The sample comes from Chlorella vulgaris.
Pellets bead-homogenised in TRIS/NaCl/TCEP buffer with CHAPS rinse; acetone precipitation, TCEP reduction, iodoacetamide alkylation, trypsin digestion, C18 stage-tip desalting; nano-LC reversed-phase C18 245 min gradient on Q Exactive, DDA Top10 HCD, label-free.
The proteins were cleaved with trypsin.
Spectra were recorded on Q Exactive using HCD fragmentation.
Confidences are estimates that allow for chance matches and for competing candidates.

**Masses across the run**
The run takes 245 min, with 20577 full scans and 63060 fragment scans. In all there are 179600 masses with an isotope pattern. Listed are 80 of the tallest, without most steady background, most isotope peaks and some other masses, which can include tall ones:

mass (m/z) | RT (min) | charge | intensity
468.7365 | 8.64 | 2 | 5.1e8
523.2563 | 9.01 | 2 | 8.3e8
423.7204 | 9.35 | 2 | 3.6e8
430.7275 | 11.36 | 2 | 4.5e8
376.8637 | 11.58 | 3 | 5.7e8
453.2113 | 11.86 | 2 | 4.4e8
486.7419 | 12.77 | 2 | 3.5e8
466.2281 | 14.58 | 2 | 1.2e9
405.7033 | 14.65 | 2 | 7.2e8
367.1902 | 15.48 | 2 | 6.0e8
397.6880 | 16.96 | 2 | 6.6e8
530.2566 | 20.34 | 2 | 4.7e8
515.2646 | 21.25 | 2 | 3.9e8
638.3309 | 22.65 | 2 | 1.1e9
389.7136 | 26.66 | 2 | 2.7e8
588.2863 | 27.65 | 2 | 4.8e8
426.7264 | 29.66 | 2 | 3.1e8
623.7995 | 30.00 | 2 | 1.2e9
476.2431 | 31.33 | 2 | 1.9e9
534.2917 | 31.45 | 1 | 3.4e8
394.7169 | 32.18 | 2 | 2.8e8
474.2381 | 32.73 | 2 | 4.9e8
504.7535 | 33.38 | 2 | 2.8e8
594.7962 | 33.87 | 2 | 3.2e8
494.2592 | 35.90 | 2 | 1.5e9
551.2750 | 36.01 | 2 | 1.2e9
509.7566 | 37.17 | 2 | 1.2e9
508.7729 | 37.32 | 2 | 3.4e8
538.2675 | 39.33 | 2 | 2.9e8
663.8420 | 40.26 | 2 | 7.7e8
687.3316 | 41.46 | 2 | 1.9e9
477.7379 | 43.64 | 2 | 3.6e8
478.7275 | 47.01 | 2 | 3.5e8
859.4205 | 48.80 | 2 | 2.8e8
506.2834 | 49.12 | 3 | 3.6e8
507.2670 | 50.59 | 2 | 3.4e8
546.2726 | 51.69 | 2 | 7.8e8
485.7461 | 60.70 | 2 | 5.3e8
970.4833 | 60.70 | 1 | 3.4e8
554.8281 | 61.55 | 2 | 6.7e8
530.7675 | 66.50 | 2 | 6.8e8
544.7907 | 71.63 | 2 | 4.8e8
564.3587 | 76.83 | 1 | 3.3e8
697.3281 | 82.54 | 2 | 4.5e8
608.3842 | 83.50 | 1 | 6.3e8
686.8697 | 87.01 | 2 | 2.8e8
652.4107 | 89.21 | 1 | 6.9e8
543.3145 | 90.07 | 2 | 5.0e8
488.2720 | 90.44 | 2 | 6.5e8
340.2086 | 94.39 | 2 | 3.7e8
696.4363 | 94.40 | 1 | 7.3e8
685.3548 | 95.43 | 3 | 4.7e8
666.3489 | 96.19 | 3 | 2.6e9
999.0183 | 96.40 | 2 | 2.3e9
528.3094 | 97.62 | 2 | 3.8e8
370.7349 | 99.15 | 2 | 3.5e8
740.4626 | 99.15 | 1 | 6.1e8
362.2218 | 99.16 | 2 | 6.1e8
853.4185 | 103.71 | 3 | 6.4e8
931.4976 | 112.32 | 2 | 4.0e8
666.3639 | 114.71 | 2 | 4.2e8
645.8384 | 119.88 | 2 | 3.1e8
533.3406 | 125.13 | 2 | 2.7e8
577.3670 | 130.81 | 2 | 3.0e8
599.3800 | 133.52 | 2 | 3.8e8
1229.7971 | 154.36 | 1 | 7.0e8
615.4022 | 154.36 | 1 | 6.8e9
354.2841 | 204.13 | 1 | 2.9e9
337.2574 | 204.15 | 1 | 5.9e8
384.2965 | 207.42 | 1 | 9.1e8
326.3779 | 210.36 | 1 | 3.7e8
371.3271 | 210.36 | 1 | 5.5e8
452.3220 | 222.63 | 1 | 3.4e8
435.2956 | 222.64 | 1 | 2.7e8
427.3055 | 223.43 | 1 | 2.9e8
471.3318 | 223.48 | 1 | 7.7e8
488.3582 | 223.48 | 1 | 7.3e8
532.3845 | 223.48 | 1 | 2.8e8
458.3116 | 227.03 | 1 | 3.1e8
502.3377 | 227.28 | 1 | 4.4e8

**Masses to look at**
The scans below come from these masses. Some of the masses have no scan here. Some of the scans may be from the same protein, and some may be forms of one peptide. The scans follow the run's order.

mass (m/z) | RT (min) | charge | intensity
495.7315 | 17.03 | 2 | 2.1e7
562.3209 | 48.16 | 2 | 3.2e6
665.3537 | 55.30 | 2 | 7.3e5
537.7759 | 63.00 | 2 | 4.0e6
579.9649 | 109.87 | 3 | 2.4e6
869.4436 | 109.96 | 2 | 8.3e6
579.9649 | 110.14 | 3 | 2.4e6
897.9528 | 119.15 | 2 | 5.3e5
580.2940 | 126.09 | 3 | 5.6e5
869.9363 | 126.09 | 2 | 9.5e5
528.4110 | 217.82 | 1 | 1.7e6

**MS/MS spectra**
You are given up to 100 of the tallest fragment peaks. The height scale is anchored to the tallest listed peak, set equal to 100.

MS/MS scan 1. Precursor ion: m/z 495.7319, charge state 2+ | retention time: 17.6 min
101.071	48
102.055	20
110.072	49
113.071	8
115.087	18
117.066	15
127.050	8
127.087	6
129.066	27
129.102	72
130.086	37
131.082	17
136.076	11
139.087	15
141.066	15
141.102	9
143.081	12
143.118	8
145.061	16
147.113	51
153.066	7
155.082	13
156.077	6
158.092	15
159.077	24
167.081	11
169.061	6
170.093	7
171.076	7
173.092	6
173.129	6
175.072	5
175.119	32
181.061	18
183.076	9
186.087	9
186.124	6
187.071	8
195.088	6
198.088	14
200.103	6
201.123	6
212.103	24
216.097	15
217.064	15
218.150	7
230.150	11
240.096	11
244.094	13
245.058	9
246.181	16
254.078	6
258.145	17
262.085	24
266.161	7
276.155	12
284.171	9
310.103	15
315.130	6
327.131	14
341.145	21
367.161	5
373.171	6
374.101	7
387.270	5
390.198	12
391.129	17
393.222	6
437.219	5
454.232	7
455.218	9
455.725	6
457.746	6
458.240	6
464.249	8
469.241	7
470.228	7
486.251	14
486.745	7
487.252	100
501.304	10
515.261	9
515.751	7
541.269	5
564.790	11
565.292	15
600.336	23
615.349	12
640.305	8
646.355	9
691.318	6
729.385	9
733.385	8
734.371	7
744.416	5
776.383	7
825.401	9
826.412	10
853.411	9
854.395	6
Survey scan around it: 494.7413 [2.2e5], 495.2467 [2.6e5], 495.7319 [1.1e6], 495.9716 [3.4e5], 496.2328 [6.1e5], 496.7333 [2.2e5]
Fragment matches: 487.252 y4, 129.102 y1-H2O, 147.113 y1, 130.086 y1-NH3, 262.085 b2, 600.336 y5, 341.145 internal-PNE, 102.055 E immonium, 391.129 b3, 258.145 y2-H2O, 198.088 b2-CH4SO, 327.131 b3-CH4SO, 390.198 y3, 276.155 y2, 729.385 y6, 245.058 b2-NH3, 454.232 internal-NELP, 470.228 y4-NH3, 374.101 b3-NH3, 469.241 y4-H2O, 373.171 y3-NH3
Match: M[+15.9949]NELPNEK, 99%

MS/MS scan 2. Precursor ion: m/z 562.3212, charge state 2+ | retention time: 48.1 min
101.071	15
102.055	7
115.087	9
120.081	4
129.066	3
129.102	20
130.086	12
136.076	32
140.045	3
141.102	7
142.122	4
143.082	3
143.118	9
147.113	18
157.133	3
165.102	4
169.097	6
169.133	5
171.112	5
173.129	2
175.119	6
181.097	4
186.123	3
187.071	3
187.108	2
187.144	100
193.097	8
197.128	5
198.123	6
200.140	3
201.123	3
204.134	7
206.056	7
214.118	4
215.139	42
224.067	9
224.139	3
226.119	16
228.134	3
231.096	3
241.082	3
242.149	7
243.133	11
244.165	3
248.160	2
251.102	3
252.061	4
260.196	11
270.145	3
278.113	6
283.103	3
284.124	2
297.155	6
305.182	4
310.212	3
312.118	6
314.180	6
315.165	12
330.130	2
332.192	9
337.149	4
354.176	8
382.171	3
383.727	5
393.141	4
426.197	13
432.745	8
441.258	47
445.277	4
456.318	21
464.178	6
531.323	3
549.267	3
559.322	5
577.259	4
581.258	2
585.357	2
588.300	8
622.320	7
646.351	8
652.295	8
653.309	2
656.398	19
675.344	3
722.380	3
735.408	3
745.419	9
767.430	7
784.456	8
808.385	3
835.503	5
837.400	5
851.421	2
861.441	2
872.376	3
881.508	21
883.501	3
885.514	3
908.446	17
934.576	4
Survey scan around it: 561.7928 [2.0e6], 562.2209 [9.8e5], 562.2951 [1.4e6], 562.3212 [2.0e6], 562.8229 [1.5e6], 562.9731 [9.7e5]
Fragment matches: 441.258 y8^2+, 215.139 a2, 456.318 y4, 881.508 y8, 129.102 y1-H2O, 656.398 y6, 147.113 y1, 101.071 Q immonium, 426.197 internal-EPQA, 130.086 y1-NH3, 260.196 y2, 243.133 b2, 432.745 y8-NH3^2+, 784.456 y7, 102.055 E immonium, 767.430 y7-NH3, 622.320 internal-PQAEPV, 297.155 internal-PQA, 383.727 y7-H2O^2+, 310.212 internal-PVL, 585.357 y5
Match: IEPQAEPVLK, 98%

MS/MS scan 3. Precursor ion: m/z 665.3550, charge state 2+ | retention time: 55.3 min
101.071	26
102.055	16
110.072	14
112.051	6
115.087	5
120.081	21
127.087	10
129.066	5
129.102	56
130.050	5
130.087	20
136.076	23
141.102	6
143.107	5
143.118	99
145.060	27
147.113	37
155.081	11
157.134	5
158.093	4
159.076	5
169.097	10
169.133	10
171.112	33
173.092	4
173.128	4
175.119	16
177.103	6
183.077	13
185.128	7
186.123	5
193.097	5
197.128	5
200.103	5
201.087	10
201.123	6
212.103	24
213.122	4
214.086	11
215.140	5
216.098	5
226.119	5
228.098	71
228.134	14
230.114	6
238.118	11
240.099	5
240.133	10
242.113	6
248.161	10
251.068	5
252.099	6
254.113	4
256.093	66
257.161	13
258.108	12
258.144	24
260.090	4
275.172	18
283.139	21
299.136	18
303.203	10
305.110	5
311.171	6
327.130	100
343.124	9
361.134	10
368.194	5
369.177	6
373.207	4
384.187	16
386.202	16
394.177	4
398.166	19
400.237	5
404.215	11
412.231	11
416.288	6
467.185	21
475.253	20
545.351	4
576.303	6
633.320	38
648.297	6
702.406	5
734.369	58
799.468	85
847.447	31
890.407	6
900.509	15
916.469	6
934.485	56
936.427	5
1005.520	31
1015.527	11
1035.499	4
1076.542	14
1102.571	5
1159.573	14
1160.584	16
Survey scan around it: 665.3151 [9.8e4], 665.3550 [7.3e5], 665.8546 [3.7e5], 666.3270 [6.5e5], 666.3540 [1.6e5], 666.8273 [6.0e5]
Fragment matches: 143.118 a2, 799.468 y8, 129.102 y1-H2O, 147.113 y1, 171.112 b2, 101.071 Q immonium, 258.144 internal-IGS, 130.087 y1-NH3, 384.187 internal-PGTQ, 900.509 y9, 228.134 b3, 1015.527 y10, 303.203 y3, 361.134 internal-GSDT, 240.133 internal-IGS-H2O, 416.288 y4, 1102.571 y11, 400.237 y8^2+, 702.406 y7
Match: GIGSDTPGTQLGVK, 99%

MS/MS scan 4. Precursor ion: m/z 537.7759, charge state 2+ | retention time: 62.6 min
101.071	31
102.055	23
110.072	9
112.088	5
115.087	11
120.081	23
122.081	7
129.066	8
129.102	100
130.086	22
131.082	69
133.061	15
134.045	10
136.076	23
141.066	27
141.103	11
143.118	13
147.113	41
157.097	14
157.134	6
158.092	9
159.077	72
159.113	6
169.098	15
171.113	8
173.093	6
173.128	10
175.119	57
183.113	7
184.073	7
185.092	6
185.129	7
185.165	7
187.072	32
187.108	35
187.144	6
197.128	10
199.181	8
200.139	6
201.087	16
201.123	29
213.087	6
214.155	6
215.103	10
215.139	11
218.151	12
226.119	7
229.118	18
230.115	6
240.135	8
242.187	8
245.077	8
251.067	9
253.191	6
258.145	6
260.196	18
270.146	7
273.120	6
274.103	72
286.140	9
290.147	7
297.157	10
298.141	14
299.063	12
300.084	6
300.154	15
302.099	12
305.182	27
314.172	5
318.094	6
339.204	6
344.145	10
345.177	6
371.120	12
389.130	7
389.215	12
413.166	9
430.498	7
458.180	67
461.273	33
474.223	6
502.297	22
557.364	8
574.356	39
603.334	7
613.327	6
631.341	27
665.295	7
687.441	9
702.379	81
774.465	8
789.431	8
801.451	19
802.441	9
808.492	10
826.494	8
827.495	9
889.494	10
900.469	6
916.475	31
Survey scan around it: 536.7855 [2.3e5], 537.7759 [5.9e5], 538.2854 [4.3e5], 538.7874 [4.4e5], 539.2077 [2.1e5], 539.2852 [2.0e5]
Fragment matches: 702.379 y6, 274.103 b3, 159.077 b2, 131.082 a2, 175.119 y1, 916.475 y8, 141.066 b2-H2O, 631.341 y5, 102.055 E immonium, 502.297 y4, 801.451 y7, 300.154 internal-VAE, 389.215 y3, 158.092 y1-NH3, 286.140 internal-ADV, 290.147 y2, 273.120 y2-NH3, 613.327 y5-H2O, 314.172 internal-AEL, 112.088 R-NH3 immonium
Match: SADVAELVDR, 99%

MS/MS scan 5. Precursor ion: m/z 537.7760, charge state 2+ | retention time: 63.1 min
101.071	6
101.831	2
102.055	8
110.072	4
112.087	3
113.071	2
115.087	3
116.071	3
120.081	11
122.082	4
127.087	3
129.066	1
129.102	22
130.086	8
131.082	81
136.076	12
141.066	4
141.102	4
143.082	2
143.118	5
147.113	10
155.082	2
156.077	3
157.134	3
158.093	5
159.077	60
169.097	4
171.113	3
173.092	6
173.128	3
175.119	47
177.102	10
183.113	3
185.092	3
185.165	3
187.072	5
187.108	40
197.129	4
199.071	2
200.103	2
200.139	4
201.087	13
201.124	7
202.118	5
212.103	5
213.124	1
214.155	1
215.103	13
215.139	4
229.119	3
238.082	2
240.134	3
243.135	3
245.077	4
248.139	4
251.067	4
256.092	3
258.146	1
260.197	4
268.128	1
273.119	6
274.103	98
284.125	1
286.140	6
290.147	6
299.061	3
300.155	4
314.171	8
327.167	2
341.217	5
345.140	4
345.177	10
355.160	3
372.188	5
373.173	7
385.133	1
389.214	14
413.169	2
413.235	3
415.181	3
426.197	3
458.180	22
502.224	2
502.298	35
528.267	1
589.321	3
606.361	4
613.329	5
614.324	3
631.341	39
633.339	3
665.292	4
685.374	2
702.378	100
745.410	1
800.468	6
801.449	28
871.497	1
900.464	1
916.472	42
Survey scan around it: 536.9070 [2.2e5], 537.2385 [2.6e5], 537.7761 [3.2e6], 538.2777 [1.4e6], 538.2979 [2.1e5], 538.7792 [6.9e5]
Same precursor as scan 4. The peaks in common include that scan's y1, y2, y3, y4, y5, y6, y7 and y8.
Fragment matches: 702.378 y6, 274.103 b3, 131.082 a2, 159.077 b2, 175.119 y1, 916.472 y8, 187.108 internal-DV-CO, 631.341 y5, 502.298 y4, 801.449 y7, 389.214 y3, 215.103 internal-DV, 201.087 internal-AE, 345.177 a4, 314.171 internal-AEL, 102.055 E immonium, 373.173 b4, 290.147 y2, 273.119 y2-NH3, 286.140 internal-ADV, 173.092 internal-AE-CO, 187.072 internal-AD, 613.329 y5-H2O, 143.118 internal-VA-CO, 372.188 y3-NH3, 158.093 y1-NH3, 300.155 internal-VAE, 141.066 b2-H2O, 215.139 internal-EL-CO, 171.113 internal-VA, 415.181 internal-DVAE, 256.092 b3-H2O, 243.135 internal-EL, 426.197 b5-H2O, 355.160 b4-H2O, 112.087 R-NH3 immonium
Match: SADVAELVDR, 99%

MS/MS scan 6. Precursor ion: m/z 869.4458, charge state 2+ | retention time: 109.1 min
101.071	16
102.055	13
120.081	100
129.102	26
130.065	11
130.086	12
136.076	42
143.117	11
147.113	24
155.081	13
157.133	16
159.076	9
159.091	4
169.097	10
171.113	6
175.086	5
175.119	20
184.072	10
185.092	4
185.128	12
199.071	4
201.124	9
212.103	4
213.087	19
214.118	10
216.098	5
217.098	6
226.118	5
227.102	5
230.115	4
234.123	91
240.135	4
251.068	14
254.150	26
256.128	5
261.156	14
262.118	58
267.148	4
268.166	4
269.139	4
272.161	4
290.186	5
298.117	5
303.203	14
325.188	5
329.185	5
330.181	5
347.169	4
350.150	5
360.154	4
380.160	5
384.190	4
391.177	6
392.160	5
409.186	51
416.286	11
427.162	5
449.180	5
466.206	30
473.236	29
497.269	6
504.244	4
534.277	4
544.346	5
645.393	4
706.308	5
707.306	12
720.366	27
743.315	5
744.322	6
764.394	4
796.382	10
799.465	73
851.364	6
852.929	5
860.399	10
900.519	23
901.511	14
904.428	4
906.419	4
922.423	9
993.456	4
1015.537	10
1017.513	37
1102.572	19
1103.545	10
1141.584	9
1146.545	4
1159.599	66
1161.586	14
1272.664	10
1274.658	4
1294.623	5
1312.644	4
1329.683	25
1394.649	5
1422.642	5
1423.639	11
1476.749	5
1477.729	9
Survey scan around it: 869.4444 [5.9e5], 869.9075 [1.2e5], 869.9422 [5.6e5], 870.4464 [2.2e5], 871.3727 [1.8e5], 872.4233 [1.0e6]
Compared with scan 3, the neutral mass is about 408.18 Da heavier. Shared peaks include that scan's y1, y3, y4, y8, y9, y10 and y11.
Fragment matches: 120.081 F immonium, 234.123 a2, 799.465 y8, 1159.599 y12, 262.118 b2, 409.186 b3, 466.206 b4, 129.102 y1-H2O, 1329.683 y14, 147.113 y1, 900.519 y9, 1102.572 y11, 101.071 Q immonium, 303.203 y3, 155.081 internal-PG, 130.086 y1-NH3, 416.286 y4, 143.117 internal-GI-CO, 1272.664 y13, 1015.537 y10, 159.076 internal-GT, 1141.584 y12-H2O, 497.269 internal-PGTQL, 171.113 internal-GI, 391.177 b3-H2O, 544.346 y5, 449.180 b4-NH3, 256.128 internal-TPG, 392.160 b3-NH3, 1476.749 y15, 212.103 internal-TQ-H2O, 645.393 y6, 230.115 internal-TQ, 384.190 internal-PGTQ
Match: NFFGIGSDTPGTQLGVK, 99%

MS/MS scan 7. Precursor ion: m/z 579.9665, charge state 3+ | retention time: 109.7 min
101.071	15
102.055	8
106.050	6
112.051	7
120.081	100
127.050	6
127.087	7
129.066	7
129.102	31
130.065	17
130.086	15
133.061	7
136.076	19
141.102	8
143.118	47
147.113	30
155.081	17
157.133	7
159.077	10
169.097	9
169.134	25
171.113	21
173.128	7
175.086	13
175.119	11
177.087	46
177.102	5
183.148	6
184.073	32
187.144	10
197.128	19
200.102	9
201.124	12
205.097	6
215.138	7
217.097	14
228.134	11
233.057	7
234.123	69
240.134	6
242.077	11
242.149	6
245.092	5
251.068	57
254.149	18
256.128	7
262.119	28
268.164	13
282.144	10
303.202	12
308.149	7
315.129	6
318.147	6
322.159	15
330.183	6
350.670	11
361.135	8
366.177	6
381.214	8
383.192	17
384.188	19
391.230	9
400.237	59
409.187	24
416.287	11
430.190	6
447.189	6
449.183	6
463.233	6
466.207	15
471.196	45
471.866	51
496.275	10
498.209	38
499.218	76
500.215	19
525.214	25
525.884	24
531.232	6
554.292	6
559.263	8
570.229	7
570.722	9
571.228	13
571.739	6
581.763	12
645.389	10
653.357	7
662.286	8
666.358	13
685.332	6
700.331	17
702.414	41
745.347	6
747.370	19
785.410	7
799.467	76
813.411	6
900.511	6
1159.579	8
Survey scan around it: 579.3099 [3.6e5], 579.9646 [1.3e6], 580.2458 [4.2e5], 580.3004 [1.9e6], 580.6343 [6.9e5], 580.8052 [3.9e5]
Same neutral mass as scan 6, at another charge. The peaks in common include that scan's b3, b4, y1, y3, y4, y6, y8 and y9.
Fragment matches: 120.081 F immonium, 799.467 y8, 234.123 a2, 400.237 y8^2+, 702.414 y7, 129.102 y1-H2O, 147.113 y1, 262.119 b2, 409.187 b3, 384.188 internal-PGTQ, 101.071 Q immonium, 466.207 b4, 130.086 y1-NH3, 303.202 y3, 416.287 y4, 228.134 internal-GIG, 645.389 y6, 391.230 y8-H2O^2+, 361.135 internal-GSDT, 256.128 internal-TPG, 449.183 b4-NH3, 900.511 y9, 554.292 internal-PGTQLG, 245.092 b2-NH3
Match: NFFGIGSDTPGTQLGVK, 99%

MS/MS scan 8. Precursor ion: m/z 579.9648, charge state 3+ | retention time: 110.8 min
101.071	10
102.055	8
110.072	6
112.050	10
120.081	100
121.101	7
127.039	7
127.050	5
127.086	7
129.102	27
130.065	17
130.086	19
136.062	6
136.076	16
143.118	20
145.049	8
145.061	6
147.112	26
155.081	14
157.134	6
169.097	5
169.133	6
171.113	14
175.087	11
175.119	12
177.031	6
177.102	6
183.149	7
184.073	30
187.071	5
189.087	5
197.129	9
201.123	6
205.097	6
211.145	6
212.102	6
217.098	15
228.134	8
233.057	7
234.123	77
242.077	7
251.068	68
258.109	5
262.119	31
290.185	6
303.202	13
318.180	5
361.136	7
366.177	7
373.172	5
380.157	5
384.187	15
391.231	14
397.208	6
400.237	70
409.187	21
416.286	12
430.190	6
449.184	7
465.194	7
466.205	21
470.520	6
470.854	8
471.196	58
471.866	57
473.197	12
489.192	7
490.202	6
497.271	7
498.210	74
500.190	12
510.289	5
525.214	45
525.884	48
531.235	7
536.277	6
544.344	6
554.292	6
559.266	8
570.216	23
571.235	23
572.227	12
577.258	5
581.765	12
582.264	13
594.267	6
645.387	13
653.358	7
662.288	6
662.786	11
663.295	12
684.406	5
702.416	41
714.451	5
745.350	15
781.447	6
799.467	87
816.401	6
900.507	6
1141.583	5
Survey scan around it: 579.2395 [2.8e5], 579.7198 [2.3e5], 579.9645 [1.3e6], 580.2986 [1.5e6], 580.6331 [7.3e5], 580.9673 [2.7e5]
The same neutral mass as scan 6, in a different charge state, but 2 min later. Shared peaks include scan 6's b4, y1, y3, y4, y5, y6, y8 and y9.
Fragment matches: 120.081 F immonium, 799.467 y8, 234.123 a2, 400.237 y8^2+, 702.416 y7, 262.119 b2, 129.102 y1-H2O, 147.112 y1, 409.187 b3, 466.205 b4, 130.086 y1-NH3, 384.187 internal-PGTQ, 391.231 y8-H2O^2+, 303.202 y3, 645.387 y6, 416.286 y4, 101.071 Q immonium, 228.134 internal-GIG, 497.271 internal-PGTQL, 449.184 b4-NH3, 361.136 internal-GSDT, 554.292 internal-PGTQLG, 544.344 y5, 900.507 y9, 318.180 internal-FGI, 373.172 internal-IGSD, 1141.583 y12-H2O, 684.406 y7-H2O
Match: NFFGIGSDTPGTQLGVK, 99%

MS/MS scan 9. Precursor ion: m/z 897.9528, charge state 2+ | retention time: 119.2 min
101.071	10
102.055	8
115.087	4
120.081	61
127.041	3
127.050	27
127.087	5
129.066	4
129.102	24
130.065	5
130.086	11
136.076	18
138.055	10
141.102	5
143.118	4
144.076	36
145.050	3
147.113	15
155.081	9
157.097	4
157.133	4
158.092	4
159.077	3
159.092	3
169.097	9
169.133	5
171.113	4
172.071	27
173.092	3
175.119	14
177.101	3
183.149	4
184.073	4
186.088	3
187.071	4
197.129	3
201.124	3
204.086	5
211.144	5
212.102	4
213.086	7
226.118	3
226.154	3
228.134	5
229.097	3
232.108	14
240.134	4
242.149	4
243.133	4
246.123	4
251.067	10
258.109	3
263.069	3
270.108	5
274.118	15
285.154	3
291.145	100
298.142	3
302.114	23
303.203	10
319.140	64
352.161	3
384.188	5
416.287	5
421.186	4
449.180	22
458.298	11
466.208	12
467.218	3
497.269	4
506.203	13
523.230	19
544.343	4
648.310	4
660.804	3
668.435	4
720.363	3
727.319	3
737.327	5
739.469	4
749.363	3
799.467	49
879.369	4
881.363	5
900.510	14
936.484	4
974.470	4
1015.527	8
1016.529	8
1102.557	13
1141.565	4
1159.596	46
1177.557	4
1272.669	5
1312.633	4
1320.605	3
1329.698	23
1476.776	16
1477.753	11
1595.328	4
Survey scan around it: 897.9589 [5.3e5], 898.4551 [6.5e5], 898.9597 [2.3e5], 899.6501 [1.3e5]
Relative to scan 7, this peptide measures about 57.01 Da heavier. Shared peaks include scan 7's y1, y3, y4, y8 and y9. Moved by the same mass: that scan's b2 to 319.140, b3 to 466.208, b4 to 523.230.
Fragment matches: 291.145 a2, 319.140 b2, 120.081 F immonium, 799.467 y8, 1159.596 y12, 144.076 a1, 172.071 b1, 129.102 y1-H2O, 302.114 b2-NH3, 1329.698 y14, 449.180 b3-NH3, 523.230 b4, 1476.776 y15, 147.113 y1, 900.510 y9, 506.203 b4-NH3, 466.208 b3, 130.086 y1-NH3, 101.071 Q immonium, 303.203 y3, 155.081 internal-PG, 228.134 internal-GIG, 127.087 internal-PG-CO, 1272.669 y13, 416.287 y4, 384.188 internal-PGTQ, 171.113 internal-GI, 143.118 internal-GI-CO, 242.149 internal-QL, 497.269 internal-PGTQL, 544.343 y5, 157.097 internal-GV, 159.077 internal-GT
Match: [+57.0215]-NFFGIGSDTPGTQLGVK, 80%

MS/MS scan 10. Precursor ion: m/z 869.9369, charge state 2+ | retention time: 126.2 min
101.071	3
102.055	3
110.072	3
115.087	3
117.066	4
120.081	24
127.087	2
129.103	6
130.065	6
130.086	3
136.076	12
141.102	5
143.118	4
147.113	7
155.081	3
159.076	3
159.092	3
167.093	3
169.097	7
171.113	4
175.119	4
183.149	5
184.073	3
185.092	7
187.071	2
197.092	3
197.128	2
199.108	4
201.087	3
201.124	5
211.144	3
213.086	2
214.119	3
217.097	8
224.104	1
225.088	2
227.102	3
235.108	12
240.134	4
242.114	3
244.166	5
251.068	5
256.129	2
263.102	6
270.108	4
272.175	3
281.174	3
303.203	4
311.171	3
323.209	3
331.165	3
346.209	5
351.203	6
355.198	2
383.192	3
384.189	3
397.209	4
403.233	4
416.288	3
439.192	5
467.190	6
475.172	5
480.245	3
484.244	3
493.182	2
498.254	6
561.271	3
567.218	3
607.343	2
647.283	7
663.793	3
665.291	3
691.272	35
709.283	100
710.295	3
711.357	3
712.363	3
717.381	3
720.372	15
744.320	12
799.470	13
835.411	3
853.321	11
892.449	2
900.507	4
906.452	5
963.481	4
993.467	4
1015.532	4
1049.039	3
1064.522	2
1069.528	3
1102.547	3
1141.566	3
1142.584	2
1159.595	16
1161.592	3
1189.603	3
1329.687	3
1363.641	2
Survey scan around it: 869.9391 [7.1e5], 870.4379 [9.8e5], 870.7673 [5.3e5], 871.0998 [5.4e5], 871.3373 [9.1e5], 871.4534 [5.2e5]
Relative to scan 7, this peptide measures about 0.98 Da heavier. Shared peaks include scan 7's y1, y3, y4, y8 and y9. Moved by the same mass: that scan's b2 to 263.102, b4 to 467.190.
Fragment matches: 120.081 F immonium, 1159.595 y12, 799.470 y8, 235.108 a2, 147.113 y1, 263.102 b2, 129.103 y1-H2O, 467.190 b4, 1015.532 y10, 900.507 y9, 303.203 y3, 130.086 y1-NH3, 416.288 y4, 101.071 Q immonium, 1141.566 y12-H2O, 1329.687 y14, 1142.584 y12-NH3
Match: N[+0.9840]FFGIGSDTPGTQLGVK, 98%

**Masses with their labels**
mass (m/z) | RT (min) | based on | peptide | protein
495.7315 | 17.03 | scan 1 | M[+15.9949]NELPNEK | Uncharacterized protein (A0A9D4TWJ1)
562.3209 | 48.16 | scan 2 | IEPQAEPVLK | Uncharacterized protein (A0A9D4TTV1)
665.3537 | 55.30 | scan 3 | GIGSDTPGTQLGVK | Uncharacterized protein (A0A9D4TWJ1)
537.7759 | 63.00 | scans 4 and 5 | SADVAELVDR | Uncharacterized protein (A0A9D4TTV1)
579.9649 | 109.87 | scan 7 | NFFGIGSDTPGTQLGVK | Uncharacterized protein (A0A9D4TWJ1)
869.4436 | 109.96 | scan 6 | NFFGIGSDTPGTQLGVK | Uncharacterized protein (A0A9D4TWJ1)
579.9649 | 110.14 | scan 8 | NFFGIGSDTPGTQLGVK | Uncharacterized protein (A0A9D4TWJ1)
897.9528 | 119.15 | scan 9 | [+57.0215]-NFFGIGSDTPGTQLGVK (uncertain) | Uncharacterized protein (A0A9D4TWJ1), if the peptide is right
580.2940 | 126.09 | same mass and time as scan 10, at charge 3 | N[+0.9840]FFGIGSDTPGTQLGVK | Uncharacterized protein (A0A9D4TWJ1)
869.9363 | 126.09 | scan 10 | N[+0.9840]FFGIGSDTPGTQLGVK | Uncharacterized protein (A0A9D4TWJ1)
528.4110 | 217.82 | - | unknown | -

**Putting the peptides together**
- Scans 1, 3, 6, 7, 8 and 10: 3 peptides of Uncharacterized protein (D9Q98_002274, A0A9D4TWJ1). These scans cover residues 206-222 and 233-240 of its 247 residues. Scan 9 may belong here too.
- Scans 2, 4 and 5: 2 peptides of Uncharacterized protein (D9Q98_002613, A0A9D4TTV1). These scans cover residues 5-14 and 32-41 of its 104 residues.